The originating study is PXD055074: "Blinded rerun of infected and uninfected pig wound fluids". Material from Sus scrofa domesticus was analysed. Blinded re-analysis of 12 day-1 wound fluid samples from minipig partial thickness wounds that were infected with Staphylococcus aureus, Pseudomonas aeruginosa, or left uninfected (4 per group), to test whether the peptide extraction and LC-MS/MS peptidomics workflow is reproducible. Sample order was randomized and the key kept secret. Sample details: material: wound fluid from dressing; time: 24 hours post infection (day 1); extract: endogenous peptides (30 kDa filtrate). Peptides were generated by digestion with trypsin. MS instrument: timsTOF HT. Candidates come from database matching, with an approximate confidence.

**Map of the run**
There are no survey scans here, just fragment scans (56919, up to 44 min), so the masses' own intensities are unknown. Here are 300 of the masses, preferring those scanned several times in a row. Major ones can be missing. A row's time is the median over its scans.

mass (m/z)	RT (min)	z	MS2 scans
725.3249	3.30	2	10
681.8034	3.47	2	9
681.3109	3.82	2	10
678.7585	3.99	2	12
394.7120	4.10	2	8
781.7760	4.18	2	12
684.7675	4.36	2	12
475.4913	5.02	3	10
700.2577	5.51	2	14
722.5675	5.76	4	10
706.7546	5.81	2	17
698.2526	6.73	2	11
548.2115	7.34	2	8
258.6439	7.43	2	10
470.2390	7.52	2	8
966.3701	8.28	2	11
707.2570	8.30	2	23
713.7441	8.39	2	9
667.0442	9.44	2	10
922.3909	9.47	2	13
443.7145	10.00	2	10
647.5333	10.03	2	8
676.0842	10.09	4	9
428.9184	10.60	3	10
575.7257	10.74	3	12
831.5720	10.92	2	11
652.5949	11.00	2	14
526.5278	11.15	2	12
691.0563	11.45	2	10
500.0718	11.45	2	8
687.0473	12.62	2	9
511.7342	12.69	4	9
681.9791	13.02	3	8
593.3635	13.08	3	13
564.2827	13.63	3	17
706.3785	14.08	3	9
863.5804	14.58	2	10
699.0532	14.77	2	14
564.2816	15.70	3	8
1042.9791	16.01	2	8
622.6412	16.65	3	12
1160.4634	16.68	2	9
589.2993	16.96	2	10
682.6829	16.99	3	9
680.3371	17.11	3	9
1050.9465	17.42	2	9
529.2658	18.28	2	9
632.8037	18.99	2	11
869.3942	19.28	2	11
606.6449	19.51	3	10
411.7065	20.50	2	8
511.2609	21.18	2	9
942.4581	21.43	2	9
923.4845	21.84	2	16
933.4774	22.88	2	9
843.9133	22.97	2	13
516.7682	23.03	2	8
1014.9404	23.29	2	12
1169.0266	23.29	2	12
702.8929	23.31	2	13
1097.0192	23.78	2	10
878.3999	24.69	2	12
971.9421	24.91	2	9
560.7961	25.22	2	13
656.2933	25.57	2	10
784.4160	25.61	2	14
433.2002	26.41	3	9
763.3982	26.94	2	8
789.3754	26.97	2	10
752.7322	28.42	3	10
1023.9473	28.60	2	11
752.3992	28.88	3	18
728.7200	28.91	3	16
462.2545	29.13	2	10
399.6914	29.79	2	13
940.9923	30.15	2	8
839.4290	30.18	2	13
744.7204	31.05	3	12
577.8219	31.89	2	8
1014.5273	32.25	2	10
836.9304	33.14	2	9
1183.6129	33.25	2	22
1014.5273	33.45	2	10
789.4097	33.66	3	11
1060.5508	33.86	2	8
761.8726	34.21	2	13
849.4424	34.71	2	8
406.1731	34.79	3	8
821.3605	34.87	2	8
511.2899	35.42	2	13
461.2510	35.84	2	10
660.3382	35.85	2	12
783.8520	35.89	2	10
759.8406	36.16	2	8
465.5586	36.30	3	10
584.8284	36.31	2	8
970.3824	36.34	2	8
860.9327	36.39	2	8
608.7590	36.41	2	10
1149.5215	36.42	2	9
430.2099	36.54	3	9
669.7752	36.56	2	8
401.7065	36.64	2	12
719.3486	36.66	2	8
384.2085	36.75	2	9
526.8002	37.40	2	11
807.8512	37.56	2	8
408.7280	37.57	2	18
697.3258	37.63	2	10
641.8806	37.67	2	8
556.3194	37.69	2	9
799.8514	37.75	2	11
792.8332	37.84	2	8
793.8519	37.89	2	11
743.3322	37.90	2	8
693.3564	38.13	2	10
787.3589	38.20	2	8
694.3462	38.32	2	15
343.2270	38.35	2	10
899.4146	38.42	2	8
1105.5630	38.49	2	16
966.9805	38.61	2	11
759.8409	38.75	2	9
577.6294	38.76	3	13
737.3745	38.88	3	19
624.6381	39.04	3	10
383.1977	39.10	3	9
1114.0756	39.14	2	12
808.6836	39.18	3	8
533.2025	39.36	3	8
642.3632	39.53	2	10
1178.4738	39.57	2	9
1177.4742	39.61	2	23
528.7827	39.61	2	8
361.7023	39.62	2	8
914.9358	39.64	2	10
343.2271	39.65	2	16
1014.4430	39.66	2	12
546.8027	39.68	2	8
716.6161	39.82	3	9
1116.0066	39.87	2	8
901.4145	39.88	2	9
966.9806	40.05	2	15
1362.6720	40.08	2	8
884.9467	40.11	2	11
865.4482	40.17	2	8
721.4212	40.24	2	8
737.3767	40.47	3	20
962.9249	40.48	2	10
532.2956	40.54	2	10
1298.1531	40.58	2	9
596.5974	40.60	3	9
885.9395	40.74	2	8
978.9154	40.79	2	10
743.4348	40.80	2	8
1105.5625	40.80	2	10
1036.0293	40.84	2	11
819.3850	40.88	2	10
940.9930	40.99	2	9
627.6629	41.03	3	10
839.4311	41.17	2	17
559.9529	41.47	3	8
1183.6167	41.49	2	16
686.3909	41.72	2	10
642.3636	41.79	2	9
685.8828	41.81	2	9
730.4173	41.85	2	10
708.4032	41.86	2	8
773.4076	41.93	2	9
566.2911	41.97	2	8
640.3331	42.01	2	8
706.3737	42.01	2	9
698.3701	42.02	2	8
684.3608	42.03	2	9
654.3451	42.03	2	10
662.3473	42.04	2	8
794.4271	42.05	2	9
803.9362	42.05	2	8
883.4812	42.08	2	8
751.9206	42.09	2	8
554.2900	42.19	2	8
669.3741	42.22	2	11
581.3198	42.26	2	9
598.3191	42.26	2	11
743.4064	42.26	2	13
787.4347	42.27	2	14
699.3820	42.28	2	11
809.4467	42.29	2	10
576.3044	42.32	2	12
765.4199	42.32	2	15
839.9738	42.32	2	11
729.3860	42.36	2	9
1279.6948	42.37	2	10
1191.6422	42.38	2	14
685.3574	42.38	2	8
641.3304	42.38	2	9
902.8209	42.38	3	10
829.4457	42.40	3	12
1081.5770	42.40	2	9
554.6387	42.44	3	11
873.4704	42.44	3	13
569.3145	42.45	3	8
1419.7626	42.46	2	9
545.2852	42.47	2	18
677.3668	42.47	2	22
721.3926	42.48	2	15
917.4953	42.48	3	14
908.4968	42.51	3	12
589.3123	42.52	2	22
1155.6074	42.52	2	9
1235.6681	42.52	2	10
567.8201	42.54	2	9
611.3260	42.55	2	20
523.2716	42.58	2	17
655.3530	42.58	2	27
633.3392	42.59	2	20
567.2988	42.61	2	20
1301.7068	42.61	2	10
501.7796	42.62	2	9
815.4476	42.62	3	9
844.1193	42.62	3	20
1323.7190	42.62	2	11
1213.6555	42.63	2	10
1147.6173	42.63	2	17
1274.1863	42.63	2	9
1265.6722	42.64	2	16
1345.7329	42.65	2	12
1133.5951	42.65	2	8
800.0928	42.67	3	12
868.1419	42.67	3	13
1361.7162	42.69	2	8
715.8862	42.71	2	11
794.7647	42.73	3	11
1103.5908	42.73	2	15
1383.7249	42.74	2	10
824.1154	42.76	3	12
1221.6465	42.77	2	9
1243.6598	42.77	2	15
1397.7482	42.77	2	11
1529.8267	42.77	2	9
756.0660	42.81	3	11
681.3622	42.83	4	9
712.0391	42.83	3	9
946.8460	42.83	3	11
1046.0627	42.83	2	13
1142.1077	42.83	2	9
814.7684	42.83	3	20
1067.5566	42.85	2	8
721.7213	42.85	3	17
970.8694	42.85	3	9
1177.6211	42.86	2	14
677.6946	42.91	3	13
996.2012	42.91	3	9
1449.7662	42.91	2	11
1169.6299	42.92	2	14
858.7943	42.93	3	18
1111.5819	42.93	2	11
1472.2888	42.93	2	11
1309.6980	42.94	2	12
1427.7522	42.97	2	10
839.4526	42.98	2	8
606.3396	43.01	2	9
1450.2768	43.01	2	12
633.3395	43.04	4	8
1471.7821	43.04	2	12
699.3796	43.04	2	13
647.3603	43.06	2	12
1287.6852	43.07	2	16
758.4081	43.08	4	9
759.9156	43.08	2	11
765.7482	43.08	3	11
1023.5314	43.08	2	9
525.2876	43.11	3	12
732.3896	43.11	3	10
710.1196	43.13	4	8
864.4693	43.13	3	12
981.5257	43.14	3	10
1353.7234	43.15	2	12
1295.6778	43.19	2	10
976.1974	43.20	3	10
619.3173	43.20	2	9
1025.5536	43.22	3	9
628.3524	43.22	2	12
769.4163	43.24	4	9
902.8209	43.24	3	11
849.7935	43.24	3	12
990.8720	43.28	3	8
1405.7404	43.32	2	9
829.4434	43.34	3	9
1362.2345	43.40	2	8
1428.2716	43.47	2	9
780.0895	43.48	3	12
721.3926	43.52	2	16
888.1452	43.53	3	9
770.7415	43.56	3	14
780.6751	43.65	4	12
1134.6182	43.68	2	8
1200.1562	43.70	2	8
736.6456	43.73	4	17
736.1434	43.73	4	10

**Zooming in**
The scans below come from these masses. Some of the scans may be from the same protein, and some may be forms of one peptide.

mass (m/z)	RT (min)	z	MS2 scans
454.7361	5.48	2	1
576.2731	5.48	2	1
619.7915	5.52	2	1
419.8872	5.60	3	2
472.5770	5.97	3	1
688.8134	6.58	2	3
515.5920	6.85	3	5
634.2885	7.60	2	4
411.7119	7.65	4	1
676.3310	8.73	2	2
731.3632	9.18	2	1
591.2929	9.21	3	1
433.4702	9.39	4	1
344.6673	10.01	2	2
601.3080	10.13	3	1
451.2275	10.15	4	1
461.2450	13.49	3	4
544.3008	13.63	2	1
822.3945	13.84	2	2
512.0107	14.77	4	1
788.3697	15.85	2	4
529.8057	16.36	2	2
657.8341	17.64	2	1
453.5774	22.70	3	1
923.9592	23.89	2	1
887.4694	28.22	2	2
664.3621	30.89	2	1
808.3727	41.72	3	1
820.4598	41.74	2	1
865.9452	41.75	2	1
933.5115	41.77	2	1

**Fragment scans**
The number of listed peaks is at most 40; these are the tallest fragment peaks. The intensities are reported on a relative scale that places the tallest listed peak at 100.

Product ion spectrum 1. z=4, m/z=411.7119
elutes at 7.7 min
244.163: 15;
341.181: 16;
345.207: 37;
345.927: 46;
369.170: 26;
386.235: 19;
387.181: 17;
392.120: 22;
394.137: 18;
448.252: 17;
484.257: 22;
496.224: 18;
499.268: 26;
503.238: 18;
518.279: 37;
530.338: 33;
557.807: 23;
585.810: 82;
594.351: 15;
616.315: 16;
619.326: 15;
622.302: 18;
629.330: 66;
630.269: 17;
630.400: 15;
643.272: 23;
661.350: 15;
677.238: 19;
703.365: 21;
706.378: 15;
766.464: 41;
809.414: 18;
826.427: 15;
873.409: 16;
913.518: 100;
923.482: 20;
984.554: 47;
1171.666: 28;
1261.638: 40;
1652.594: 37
Possible identities:
- VESASGEAFHVGKTPK, 0.99
Matched peaks: 913.518 is y8; 585.810 is y11(2+); 629.330 is y12(2+); 984.554 is y9; 766.464 is y7; 345.207 is y3; 530.338 is y5; 369.170 is b4-18; 386.235 is int VGKT; 387.181 is b4; 448.252 is y8-18(2+); 244.163 is y2

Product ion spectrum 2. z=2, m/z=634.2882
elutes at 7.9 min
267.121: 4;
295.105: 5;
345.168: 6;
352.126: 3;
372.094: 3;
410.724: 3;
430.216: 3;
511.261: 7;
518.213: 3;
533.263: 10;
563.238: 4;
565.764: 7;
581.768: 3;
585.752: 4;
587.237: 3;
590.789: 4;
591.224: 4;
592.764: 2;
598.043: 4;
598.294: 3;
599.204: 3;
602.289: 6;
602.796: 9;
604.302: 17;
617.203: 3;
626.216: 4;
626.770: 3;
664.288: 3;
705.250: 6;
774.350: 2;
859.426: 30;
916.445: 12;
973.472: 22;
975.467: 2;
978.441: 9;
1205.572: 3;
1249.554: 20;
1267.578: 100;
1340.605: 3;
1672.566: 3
Possible identities:
- M(ox)FGGPGTASRPSS, 0.99
Matched peaks: 1267.578 is prec; 859.426 is y9; 973.472 is y11; 604.302 is y6; 916.445 is y10; 533.263 is y5; 978.441 is b10; 602.289 is prec-64(2+); 267.121 is a2; 563.238 is b6; 430.216 is y9(2+); 581.768 is b12(2+); 352.126 is b3

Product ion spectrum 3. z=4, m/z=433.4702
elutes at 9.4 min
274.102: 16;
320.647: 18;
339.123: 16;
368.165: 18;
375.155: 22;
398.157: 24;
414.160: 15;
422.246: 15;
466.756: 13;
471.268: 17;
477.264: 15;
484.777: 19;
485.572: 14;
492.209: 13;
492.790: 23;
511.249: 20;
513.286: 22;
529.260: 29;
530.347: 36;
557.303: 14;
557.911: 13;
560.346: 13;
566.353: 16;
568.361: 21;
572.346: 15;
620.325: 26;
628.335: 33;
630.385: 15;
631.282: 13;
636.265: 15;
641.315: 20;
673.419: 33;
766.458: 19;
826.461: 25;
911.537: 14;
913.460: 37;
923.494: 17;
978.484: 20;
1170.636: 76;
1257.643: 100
Possible identities:
- SVESASGEAFHVGKTPK, 0.40
Matched peaks: 1257.643 is y12; 1170.636 is y11; 620.325 is y12-18(2+); 492.790 is y9(2+); 766.458 is y7; 274.102 is int SGE; 557.303 is y10(2+)

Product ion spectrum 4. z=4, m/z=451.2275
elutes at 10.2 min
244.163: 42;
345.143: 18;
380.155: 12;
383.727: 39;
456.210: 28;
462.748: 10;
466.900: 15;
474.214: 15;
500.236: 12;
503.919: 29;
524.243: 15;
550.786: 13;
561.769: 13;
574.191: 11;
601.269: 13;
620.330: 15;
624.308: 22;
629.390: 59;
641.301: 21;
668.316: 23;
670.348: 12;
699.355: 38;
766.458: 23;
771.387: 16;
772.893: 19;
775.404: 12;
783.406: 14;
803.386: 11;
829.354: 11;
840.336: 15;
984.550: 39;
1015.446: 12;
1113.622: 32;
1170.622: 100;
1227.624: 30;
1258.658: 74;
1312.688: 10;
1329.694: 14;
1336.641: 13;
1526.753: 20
Relative to scan 1, this peptide measures about 158.06 Da heavier. Recurring here: scan 1's y2, y7 and y9.
Possible identities:
- ASVESASGEAFHVGKTPK, 0.90
Matched peaks: 1170.622 is y11; 629.390 is y6; 244.163 is y2; 984.550 is y9; 383.727 is y7(2+); 699.355 is y14-18(2+); 456.210 is b5-18; 766.458 is y7; 1526.753 is y15-18; 772.893 is y15(2+); 620.330 is y12-18(2+); 474.214 is b5

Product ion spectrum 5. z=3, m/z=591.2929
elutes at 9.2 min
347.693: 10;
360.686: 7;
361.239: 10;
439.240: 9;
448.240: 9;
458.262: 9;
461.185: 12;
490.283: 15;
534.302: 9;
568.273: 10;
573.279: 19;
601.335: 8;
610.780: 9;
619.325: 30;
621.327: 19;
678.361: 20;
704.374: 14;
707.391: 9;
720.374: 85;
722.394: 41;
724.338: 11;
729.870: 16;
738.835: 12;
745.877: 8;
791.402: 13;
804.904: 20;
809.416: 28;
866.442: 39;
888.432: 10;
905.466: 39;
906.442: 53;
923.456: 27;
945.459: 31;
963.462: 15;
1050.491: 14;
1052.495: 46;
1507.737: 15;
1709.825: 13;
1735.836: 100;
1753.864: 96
Possible identities:
- YTRISTSGGETEETLK, 0.99
Matched peaks: 720.374 is y6; 906.442 is y8; 1052.495 is b10; 722.394 is b6; 866.442 is b8; 945.459 is y9-18; 619.325 is y5; 809.416 is b7; 923.456 is b9; 804.904 is y15(2+); 621.327 is b5; 963.462 is y9; 1507.737 is y14; 490.283 is y4; 1050.491 is y10; 704.374 is b6-18; 791.402 is b7-18; 461.185 is int TEET; 361.239 is y3; 568.273 is b11-18(2+); 888.432 is y8-18; 534.302 is b4; 610.780 is y12-18(2+); 745.877 is y14-17(2+); 360.686 is y6(2+)

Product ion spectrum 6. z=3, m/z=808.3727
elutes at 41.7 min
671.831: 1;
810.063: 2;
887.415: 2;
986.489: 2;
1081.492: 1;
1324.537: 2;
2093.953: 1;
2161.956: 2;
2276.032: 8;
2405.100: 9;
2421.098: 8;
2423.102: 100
Possible identities:
- TVETRDGQVINETSQHHDDLE, 0.90
Matched peaks: 2423.102 is prec; 2276.032 is b20; 1324.537 is y11; 986.489 is b9; 887.415 is b8; 2093.953 is y18; 671.831 is b12(2+)

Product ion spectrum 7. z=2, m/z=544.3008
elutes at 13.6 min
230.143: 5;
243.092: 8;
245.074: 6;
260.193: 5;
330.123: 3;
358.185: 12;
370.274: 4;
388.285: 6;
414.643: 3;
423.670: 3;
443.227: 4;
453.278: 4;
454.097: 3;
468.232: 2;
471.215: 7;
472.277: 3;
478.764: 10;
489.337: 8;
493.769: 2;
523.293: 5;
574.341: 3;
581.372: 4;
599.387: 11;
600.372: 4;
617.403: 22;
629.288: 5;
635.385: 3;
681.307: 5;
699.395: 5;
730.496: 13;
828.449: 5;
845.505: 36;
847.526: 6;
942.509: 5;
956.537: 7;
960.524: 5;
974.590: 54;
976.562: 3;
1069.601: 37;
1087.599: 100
Possible identities:
- (ac)-AEDIQTKIK, 0.99
Matched peaks: 1087.599 is prec; 845.505 is y7; 617.403 is y5; 730.496 is y6; 599.387 is y5-18; 489.337 is y4; 956.537 is y8-18; 471.215 is b4; 388.285 is y3; 260.193 is y2; 600.372 is y5-17; 330.123 is a3

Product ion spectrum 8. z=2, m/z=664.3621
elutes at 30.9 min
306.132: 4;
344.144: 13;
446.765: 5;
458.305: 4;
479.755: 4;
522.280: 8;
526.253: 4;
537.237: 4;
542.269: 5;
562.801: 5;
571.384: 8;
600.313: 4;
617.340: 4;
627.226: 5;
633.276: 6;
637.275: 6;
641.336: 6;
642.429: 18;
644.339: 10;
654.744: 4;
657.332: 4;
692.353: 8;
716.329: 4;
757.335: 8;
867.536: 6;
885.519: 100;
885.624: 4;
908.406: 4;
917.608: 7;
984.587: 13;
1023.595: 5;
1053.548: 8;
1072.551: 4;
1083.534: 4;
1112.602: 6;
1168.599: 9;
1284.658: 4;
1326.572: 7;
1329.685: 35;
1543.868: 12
Possible identities:
- VDEVGGEALGRLL, 0.99
Matched peaks: 885.519 is y9; 642.429 is y6; 344.144 is b3; 984.587 is y10; 757.335 is b8; 571.384 is y5; 542.269 is b11(2+); 1083.534 is b11; 458.305 is y4

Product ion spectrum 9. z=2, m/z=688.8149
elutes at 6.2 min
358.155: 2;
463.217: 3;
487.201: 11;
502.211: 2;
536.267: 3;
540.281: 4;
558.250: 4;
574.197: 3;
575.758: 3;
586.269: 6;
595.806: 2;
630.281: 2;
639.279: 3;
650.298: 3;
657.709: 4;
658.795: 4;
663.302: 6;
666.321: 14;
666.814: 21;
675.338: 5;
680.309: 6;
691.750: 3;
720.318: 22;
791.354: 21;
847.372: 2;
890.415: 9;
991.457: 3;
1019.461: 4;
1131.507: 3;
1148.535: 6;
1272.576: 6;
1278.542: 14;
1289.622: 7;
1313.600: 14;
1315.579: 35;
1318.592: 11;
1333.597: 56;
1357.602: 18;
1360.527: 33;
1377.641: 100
Possible identities:
- VEEEVAGEAKSGGD, 0.99
Matched peaks: 720.318 is y8; 791.354 is y9; 487.201 is b4; 890.415 is y10; 680.309 is prec-17(2+); 586.269 is b5; 663.302 is y7; 1019.461 is y11; 639.279 is y13(2+); 463.217 is y5; 358.155 is b3; 630.281 is y13-18(2+)

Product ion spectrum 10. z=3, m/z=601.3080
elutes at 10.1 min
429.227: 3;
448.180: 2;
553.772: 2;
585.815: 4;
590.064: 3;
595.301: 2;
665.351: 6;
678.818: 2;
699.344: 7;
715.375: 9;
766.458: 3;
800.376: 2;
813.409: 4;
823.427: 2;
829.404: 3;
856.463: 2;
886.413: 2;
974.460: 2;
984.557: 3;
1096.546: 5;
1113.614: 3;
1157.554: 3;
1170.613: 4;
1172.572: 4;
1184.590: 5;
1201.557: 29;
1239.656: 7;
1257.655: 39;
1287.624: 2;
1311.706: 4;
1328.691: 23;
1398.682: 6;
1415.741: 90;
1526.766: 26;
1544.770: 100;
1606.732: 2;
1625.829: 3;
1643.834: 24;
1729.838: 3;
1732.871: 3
Same neutral mass as scan 4, at another charge and at about the same time. Recurring here: scan 4's y7, y9 and y11.
Possible identities:
- ASVESASGEAFHVGKTPK, 0.99
Matched peaks: 1544.770 is y15; 1415.741 is y14; 1257.655 is y12; 1526.766 is y15-18; 1643.834 is y16; 1328.691 is y13; 1239.656 is y12-18; 1398.682 is y14-17; 585.815 is y11(2+); 813.409 is y16-18(2+); 1170.613 is y11; 766.458 is y7; 1625.829 is y16-18; 1113.614 is y10; 984.557 is y9; 595.301 is prec-18(3+)

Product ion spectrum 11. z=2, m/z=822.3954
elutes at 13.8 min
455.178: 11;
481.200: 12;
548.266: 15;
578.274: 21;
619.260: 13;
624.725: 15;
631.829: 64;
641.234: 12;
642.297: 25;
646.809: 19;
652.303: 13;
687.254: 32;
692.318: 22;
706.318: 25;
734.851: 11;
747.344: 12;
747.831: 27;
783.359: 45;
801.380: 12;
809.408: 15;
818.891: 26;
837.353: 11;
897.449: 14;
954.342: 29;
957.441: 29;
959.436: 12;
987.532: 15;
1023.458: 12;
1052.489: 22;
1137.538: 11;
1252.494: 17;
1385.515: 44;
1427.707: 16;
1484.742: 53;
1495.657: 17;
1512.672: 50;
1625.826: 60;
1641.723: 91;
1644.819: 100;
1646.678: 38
Possible identities:
- YTRISTSGGETEETL, 0.75
Matched peaks: 1512.672 is b14; 747.831 is b14-18(2+); 706.318 is b13(2+); 1052.489 is b10; 1495.657 is b14-17; 809.408 is b7; 1023.458 is y10

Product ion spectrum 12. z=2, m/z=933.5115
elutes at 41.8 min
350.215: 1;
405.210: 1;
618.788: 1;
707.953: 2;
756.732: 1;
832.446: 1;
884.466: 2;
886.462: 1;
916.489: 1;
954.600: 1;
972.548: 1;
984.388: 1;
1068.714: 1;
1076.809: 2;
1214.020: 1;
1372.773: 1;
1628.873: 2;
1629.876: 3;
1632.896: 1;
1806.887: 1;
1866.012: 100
Possible identities:
- VHLSAEEKEAVLGLWGK, 0.60
Matched peaks: 1866.012 is prec; 1629.876 is y15; 350.215 is b3; 972.548 is y9

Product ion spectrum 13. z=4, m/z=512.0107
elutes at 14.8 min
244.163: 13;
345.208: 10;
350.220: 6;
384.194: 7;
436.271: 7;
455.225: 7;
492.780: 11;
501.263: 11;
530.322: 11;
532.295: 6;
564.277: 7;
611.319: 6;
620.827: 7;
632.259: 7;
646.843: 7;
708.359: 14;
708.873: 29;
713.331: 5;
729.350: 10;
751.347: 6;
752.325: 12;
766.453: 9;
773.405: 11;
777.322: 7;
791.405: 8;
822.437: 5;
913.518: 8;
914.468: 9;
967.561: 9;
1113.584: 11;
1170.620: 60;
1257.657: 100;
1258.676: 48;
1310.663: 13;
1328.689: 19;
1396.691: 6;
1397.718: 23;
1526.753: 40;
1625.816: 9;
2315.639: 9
Relative to scan 10, this peptide measures about 243.11 Da heavier. Shared peaks include scan 10's y7, y11, y12 and y13.
Possible identities:
- SGVASVESASGEAFHVGKTPK, 0.99
Matched peaks: 1257.657 is y12; 1170.620 is y11; 1526.753 is y15-18; 1397.718 is y14-18; 1328.689 is y13; 708.359 is y14(2+); 1310.663 is y13-18; 244.163 is y2; 492.780 is y9(2+); 501.263 is b6; 530.322 is y5; 1113.584 is y10; 345.208 is y3; 766.453 is y7; 1625.816 is y16-18; 913.518 is y8; 620.827 is y12-17(2+)

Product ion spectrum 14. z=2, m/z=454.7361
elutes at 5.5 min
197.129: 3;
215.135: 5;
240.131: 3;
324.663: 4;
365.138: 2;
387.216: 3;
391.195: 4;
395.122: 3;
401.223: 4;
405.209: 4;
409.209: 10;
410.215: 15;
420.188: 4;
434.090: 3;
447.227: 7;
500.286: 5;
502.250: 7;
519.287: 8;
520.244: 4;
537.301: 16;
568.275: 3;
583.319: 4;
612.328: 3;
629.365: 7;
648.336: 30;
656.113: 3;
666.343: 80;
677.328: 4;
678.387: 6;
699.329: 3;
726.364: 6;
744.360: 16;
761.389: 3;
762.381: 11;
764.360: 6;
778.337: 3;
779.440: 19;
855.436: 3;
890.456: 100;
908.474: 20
Possible identities:
- EIEKFDK, 0.99
Matched peaks: 666.343 is y5; 648.336 is y5-18; 908.474 is prec; 779.440 is y6; 537.301 is y4; 744.360 is b6-18; 762.381 is b6; 409.209 is y3; 519.287 is y4-18; 215.135 is a2; 520.244 is int EKFD; 391.195 is y3-18

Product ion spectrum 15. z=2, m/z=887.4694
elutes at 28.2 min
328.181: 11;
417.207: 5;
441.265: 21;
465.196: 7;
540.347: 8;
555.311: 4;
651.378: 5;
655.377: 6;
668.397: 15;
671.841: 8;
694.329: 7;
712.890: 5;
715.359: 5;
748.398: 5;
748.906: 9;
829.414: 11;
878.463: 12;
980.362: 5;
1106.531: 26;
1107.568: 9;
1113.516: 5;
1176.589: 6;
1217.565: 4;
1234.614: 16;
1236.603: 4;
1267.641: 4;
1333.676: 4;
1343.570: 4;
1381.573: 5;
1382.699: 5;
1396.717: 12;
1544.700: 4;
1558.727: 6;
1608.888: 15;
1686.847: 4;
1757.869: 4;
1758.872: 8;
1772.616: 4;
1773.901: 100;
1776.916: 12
Possible identities:
- NVILEVNEAVLTESMI, 0.60
Matched peaks: 1106.531 is y10; 668.397 is b6; 878.463 is prec-18(2+); 651.378 is b6-17

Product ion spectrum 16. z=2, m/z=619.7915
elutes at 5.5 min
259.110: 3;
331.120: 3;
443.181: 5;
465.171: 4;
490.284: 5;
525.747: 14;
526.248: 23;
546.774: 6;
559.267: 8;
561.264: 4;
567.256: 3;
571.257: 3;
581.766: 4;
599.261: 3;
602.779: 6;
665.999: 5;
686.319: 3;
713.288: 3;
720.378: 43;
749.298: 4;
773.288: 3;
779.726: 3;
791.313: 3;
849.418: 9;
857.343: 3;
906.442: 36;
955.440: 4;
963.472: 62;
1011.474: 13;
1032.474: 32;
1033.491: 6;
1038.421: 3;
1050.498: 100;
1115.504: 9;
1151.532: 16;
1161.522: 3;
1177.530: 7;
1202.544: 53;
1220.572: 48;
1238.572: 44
Against scan 5, the neutral mass is about 533.29 Da lighter. Shared peaks include scan 5's y4, y6, y8, y9 and y10.
Possible identities:
- STSGGETEETLK, 0.99
Matched peaks: 1050.498 is y10; 963.472 is y9; 1238.572 is prec; 720.378 is y6; 906.442 is y8; 1032.474 is y10-18; 1151.532 is y11; 525.747 is y10(2+); 849.418 is y7; 490.284 is y4; 749.298 is b8

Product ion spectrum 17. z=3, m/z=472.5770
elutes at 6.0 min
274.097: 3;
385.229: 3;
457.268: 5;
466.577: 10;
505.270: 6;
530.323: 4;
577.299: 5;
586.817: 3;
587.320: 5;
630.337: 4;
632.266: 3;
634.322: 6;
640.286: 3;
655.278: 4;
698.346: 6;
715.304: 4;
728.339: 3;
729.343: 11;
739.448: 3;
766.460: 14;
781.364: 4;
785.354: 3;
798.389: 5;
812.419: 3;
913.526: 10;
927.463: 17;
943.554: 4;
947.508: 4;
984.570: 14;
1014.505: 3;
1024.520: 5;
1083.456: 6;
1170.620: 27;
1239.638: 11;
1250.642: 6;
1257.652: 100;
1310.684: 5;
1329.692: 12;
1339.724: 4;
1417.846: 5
Against scan 1, the neutral mass is about 228.11 Da lighter. Shared peaks include scan 1's y7, y8 and y9.
Possible identities:
- SASGEAFHVGKTPK, 0.85
Matched peaks: 1257.652 is y12; 1170.620 is y11; 984.570 is y9; 766.460 is y7; 1239.638 is y12-18; 466.577 is prec-18(3+); 913.526 is y8; 457.268 is y8(2+); 1310.684 is y13-18; 577.299 is y11-17(2+); 530.323 is y5; 632.266 is b7-18

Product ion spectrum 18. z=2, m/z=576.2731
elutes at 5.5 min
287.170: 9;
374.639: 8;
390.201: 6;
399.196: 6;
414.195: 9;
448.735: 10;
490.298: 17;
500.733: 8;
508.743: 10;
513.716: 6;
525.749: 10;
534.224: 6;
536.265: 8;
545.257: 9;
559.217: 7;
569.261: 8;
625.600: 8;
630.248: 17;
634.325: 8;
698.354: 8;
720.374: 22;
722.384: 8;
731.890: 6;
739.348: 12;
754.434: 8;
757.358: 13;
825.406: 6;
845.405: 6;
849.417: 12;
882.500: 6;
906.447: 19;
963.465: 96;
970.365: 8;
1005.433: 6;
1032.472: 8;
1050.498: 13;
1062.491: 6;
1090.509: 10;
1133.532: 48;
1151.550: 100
Against scan 16, the neutral mass is about 87.04 Da lighter. Recurring here: scan 16's y6, y7, y9, y10 and y10(2+).
Possible identities:
- TSGGETEETLK, 0.99
Matched peaks: 963.465 is y9; 720.374 is y6; 1050.498 is y10; 849.417 is y7; 525.749 is y10(2+); 1032.472 is y10-18; 1005.433 is b10

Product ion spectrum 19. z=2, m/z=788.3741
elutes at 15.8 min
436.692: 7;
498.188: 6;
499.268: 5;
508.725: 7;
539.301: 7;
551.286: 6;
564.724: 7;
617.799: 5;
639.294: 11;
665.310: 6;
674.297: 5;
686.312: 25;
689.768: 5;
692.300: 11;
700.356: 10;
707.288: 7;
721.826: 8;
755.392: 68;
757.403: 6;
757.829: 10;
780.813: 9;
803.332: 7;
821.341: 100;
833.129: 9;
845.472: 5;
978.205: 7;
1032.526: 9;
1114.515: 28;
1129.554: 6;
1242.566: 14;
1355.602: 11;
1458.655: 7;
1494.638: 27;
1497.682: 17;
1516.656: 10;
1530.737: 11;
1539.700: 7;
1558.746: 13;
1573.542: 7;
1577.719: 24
Possible identities:
- ERADGYEPPVQESV, 0.90
Matched peaks: 821.341 is b7; 755.392 is y7; 1114.515 is b10; 686.312 is b12(2+); 1242.566 is b11; 692.300 is b6; 803.332 is b7-18; 1458.655 is b13; 551.286 is int PPVQE

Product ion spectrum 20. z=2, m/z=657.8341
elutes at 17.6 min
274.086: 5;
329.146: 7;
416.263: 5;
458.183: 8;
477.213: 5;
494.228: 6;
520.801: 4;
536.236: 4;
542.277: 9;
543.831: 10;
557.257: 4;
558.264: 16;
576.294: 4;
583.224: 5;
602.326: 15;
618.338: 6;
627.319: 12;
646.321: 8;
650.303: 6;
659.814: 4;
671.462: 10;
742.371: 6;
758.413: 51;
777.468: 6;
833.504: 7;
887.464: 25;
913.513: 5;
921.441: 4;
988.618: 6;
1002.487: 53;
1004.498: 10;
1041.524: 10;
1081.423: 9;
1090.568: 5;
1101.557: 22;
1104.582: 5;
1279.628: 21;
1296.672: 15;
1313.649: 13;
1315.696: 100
Possible identities:
- VNVDEVGGEALGR, 0.99
Matched peaks: 1002.487 is y10; 758.413 is y8; 887.464 is y9; 1101.557 is y11; 602.326 is y6; 542.277 is y11-18(2+); 329.146 is int NVD; 416.263 is y4; 557.257 is b5

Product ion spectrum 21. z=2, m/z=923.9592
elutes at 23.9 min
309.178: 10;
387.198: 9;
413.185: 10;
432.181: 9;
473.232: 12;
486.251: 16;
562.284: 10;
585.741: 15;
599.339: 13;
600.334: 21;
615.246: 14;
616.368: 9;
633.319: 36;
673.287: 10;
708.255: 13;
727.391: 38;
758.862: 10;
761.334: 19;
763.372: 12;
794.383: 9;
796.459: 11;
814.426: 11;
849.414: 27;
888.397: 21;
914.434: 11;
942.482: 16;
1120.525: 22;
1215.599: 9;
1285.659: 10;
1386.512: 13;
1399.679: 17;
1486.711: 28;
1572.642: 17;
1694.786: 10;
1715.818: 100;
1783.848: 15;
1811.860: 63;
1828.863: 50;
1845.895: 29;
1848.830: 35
Possible identities:
- TAAELLQSQGSQAGGSQTL, 0.99
Matched peaks: 1715.818 is b18; 727.391 is b7; 633.319 is y7; 1486.711 is b16; 1120.525 is y12; 888.397 is y10-17; 1399.679 is b15; 486.251 is b5; 942.482 is b9; 599.339 is b6; 814.426 is b8; 1285.659 is b13; 562.284 is y6

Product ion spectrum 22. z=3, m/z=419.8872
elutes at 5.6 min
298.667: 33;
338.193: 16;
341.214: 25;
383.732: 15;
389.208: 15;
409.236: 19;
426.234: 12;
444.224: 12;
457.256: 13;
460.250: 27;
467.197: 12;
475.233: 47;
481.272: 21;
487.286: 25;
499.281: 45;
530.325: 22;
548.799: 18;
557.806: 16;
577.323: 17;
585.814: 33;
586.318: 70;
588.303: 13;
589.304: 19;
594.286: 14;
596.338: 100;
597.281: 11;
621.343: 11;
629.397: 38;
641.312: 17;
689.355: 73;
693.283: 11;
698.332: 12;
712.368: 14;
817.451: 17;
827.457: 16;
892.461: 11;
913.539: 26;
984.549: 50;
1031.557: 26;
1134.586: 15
Compared with scan 17, this peptide measures about 158.07 Da lighter. The peaks in common include that scan's y5, y8 and y9.
Possible identities:
- SGEAFHVGKTPK, 0.99
Matched peaks: 984.549 is y9; 629.397 is y6; 585.814 is y11(2+); 913.539 is y8; 530.325 is y5; 548.799 is y10-17(2+); 383.732 is y7(2+)

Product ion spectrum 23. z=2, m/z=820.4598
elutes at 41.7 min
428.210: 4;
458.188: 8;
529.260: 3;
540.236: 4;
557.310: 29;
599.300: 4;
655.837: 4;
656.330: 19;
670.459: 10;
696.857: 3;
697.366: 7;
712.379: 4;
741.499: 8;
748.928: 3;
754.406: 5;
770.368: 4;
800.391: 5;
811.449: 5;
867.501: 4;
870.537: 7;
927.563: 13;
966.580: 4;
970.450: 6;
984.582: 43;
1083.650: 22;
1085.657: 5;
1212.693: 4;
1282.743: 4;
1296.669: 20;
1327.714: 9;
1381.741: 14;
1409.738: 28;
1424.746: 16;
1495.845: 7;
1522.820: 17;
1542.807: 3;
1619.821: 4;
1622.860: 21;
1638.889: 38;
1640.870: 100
Against scan 20, this peptide measures about 325.25 Da heavier. Shifted by that mass: scan 20's y4 to 741.499 (y7 here), y6 to 927.563 (y9 here), y8 to 1083.650 (y11 here), y9 to 1212.693 (y12 here), y10 to 1327.714 (y13 here).
Possible identities:
- VNVDEVGGEALGRLLV, 0.99
Matched peaks: 984.582 is y10; 1409.738 is b14; 1083.650 is y11; 1296.669 is b13; 656.330 is b6; 1522.820 is b15; 1381.741 is a14; 927.563 is y9; 670.459 is y6; 1327.714 is y13; 741.499 is y7; 458.188 is int NVDE; 870.537 is y8; 970.450 is b10; 811.449 is prec-18(2+); 770.368 is b8; 428.210 is b4; 540.236 is b5-17; 1212.693 is y12; 966.580 is y10-18; 696.857 is b14-17(2+)

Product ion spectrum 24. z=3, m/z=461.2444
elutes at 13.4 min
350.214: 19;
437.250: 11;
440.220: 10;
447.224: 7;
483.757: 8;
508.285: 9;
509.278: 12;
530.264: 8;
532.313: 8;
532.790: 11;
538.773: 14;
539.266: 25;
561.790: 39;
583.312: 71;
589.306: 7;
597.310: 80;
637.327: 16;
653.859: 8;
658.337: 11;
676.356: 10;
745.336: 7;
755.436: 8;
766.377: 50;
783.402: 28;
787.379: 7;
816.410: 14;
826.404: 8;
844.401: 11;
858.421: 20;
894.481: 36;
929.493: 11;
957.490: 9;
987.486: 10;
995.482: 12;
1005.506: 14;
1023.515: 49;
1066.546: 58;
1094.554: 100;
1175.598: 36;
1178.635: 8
Possible identities:
- VHLSAEEKEAVLG, 0.99
Matched peaks: 1094.554 is b10; 597.310 is b11(2+); 766.377 is b7; 1023.515 is b9; 1175.598 is b11-18; 894.481 is b8; 539.266 is b10-17(2+); 350.214 is b3; 637.327 is b6; 538.773 is b10-18(2+); 1005.506 is b9-18; 437.250 is b4; 508.285 is b5; 653.859 is b12(2+)

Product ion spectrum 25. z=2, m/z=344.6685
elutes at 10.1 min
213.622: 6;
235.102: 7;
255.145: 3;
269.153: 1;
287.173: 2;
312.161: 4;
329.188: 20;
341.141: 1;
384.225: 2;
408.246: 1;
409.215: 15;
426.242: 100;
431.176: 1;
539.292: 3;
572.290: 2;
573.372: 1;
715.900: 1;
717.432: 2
Possible identities:
- DFPPAAA, 0.40
Matched peaks: 426.242 is y5; 329.188 is y4

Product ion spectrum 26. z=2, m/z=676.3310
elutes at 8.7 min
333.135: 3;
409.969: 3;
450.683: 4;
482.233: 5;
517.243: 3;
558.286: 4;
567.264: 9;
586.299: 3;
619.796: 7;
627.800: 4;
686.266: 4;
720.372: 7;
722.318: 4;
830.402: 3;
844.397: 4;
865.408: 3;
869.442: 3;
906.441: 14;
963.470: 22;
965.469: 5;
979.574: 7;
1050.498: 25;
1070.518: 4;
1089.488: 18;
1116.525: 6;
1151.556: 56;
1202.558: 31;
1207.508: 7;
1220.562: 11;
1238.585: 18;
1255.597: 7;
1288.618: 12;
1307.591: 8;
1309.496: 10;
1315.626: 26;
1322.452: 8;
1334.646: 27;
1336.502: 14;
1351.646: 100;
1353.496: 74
Compared with scan 16, this peptide measures about 113.08 Da heavier. Recurring here: that scan's y6, y8, y9, y10 and y11.
Possible identities:
- ISTSGGETEETLK, 0.99
Matched peaks: 1151.556 is y11; 1050.498 is y10; 963.470 is y9; 1238.585 is y12; 906.441 is y8; 1220.562 is y12-18; 567.264 is y11-18(2+); 619.796 is y12(2+); 720.372 is y6; 482.233 is y9(2+); 517.243 is y10-17(2+)

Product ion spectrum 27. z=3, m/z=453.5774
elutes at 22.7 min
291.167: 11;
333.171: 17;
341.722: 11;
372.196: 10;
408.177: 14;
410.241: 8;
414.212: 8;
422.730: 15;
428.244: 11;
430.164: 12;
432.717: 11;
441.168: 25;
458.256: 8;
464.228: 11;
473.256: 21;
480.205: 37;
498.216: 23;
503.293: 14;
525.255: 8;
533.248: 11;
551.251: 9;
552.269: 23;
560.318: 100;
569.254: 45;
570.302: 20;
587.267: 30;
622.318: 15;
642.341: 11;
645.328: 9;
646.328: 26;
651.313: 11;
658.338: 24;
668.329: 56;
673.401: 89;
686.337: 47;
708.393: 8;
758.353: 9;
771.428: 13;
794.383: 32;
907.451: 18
Possible identities:
- EEKEAVLGLWGK, 0.90
Matched peaks: 560.318 is y5; 673.401 is y6; 668.329 is b6-18; 686.337 is b6; 569.254 is b5-18; 587.267 is b5; 658.338 is a6; 498.216 is b4-18; 503.293 is y4; 414.212 is int GLWG

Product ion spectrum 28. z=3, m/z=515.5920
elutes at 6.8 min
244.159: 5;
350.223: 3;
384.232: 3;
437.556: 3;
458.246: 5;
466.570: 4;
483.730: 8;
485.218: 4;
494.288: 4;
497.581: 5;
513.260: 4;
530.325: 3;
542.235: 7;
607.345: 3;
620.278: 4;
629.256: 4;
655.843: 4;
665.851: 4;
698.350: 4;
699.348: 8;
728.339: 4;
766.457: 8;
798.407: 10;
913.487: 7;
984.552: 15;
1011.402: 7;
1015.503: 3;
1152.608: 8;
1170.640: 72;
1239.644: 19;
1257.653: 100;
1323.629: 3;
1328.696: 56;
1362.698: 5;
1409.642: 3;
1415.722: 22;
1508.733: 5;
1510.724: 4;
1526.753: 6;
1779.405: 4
Relative to scan 1, this peptide measures about 99.06 Da lighter. Shared peaks include scan 1's y5, y7 and y9.
Possible identities:
- ESASGEAFHVGKTPK, 0.98
Matched peaks: 1257.653 is y12; 1170.640 is y11; 1328.696 is y13; 1415.722 is y14; 1239.644 is y12-18; 984.552 is y9; 766.457 is y7; 1152.608 is y11-18; 655.843 is y13-18(2+); 530.325 is y5

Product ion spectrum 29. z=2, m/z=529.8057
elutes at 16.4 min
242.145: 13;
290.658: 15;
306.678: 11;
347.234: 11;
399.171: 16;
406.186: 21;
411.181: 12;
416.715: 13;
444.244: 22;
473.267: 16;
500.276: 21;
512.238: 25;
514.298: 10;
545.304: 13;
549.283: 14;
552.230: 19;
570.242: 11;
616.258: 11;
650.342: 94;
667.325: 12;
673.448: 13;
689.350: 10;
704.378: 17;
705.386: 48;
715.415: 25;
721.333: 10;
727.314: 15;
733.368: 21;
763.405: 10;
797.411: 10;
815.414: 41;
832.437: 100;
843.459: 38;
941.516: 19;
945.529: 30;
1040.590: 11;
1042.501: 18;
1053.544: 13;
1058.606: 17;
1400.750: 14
Possible identities:
- LLQEEVTKV, 0.99
Matched peaks: 832.437 is y7; 815.414 is y7-17; 945.529 is y8; 941.516 is b8; 1058.606 is prec; 704.378 is y6; 473.267 is y8(2+); 347.234 is y3

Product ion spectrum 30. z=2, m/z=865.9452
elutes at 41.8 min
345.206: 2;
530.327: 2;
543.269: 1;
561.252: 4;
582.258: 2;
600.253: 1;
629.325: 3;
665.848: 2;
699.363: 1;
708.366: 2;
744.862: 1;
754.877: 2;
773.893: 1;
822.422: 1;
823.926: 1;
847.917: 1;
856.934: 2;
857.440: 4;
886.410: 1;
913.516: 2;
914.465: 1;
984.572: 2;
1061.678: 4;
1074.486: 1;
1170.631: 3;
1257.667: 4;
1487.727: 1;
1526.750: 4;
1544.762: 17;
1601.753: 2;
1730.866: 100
Relative to scan 10, this peptide measures about 71.03 Da lighter. Shared peaks include that scan's y9, y11, y12 and y15.
Possible identities:
- SVESASGEAFHVGKTPK, 0.99
Matched peaks: 1730.866 is prec; 1544.762 is y15; 857.440 is prec-17(2+); 1257.667 is y12; 1526.750 is y15-18; 561.252 is b6; 629.325 is y12(2+); 1170.631 is y11; 530.327 is y5; 708.366 is y14(2+); 913.516 is y8; 856.934 is prec-18(2+); 984.572 is y9; 1487.727 is b15; 600.253 is b7-18; 822.422 is y16(2+); 699.363 is y14-18(2+)

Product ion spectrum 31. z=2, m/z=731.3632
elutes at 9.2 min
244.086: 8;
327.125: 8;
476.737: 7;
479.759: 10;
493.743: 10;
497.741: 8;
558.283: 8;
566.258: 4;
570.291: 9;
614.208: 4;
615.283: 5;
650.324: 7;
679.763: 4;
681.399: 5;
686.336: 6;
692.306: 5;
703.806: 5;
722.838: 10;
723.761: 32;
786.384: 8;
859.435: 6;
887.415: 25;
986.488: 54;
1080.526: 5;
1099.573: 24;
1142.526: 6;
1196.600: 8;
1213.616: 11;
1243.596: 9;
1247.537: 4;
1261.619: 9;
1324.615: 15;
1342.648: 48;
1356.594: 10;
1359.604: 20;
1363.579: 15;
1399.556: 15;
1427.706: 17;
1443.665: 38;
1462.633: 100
Possible identities:
- TVETRDGQVINET, 0.99
Matched peaks: 986.488 is b9; 1342.648 is b12; 887.415 is b8; 1099.573 is b10; 1213.616 is b11; 722.838 is prec-17(2+); 493.743 is b9(2+); 1261.619 is y11; 570.291 is b5-17; 1243.596 is y11-18; 558.283 is y5-17; 1196.600 is b11-17; 686.336 is y6-17

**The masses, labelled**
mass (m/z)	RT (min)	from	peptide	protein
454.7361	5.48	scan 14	EIEKFDK	TMSB4
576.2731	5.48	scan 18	TSGGETEETLK	POSTN
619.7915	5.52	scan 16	STSGGETEETLK	POSTN
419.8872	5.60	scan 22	SGEAFHVGKTPK	AHSG
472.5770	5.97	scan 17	SASGEAFHVGKTPK	AHSG
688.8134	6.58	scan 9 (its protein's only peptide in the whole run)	VEEEVAGEAKSGGD	Gamma-synuclein (A0A4X1VGJ5) (rests on one peptide)
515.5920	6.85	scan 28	ESASGEAFHVGKTPK	AHSG
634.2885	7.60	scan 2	M(ox)FGGPGTASRPSS	VIM
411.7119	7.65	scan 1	VESASGEAFHVGKTPK	AHSG
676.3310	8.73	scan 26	ISTSGGETEETLK	POSTN
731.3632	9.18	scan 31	TVETRDGQVINET	VIM
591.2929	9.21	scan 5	YTRISTSGGETEETLK	POSTN
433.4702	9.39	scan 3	SVESASGEAFHVGKTPK (only a guess)	AHSG, if the peptide is right
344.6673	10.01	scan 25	DFPPAAA (only a guess)	Death-associated protein 1 (A0A8D0MJV1), if the peptide is right
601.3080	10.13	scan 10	ASVESASGEAFHVGKTPK	AHSG
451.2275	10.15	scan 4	ASVESASGEAFHVGKTPK	AHSG
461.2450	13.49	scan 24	VHLSAEEKEAVLG	HBB (or a close relative)
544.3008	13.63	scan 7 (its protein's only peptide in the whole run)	(ac)-AEDIQTKIK	Cytochrome c oxidase subunit 6B1 (A0A4X1U0G6) (rests on one peptide)
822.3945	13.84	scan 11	YTRISTSGGETEETL (uncertain)	POSTN, if the peptide is right
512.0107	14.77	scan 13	SGVASVESASGEAFHVGKTPK	AHSG
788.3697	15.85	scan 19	ERADGYEPPVQESV	RPS3A
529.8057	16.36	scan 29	LLQEEVTKV	POSTN
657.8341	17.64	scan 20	VNVDEVGGEALGR	HBB (or a close relative)
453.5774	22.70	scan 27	EEKEAVLGLWGK	HBB (or a close relative)
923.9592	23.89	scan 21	TAAELLQSQGSQAGGSQTL	SEPTIN6
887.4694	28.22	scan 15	NVILEVNEAVLTESMI (uncertain)	Protein diaphanous homolog 1 (A0A8D1F640), if the peptide is right
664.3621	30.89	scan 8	VDEVGGEALGRLL	HBB (or a close relative)
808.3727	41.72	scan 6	TVETRDGQVINETSQHHDDLE	VIM
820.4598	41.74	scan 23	VNVDEVGGEALGRLLV	HBB (or a close relative)
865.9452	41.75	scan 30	SVESASGEAFHVGKTPK	AHSG
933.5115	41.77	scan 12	VHLSAEEKEAVLGLWGK (uncertain)	HBB (or a close relative), if the peptide is right

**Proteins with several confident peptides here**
- Scans 1, 4, 10, 13, 17, 22, 28 and 30: 7 peptides of Alpha-2-HS-glycoprotein (AHSG, P29700). These scans cover residues 314-334 of its 362 residues. Scan 3 may belong here too.
- Scans 2, 6 and 31: 3 peptides of Vimentin (VIM, P02543). These scans cover residues 14-26 and 446-466 of its 466 residues.
- Scans 5, 16, 18, 26 and 29: 5 peptides of Periostin (POSTN, A0A8D1DPX1). These scans cover residues 762-777 and 779-787 of its 902 residues. Scan 11 may belong here too.
- Scans 8, 20, 23, 24 and 27: 5 peptides of Hemoglobin subunit beta (HBB, P02067). These scans cover residues 2-34 of its 147 residues. Scan 12 may belong here too.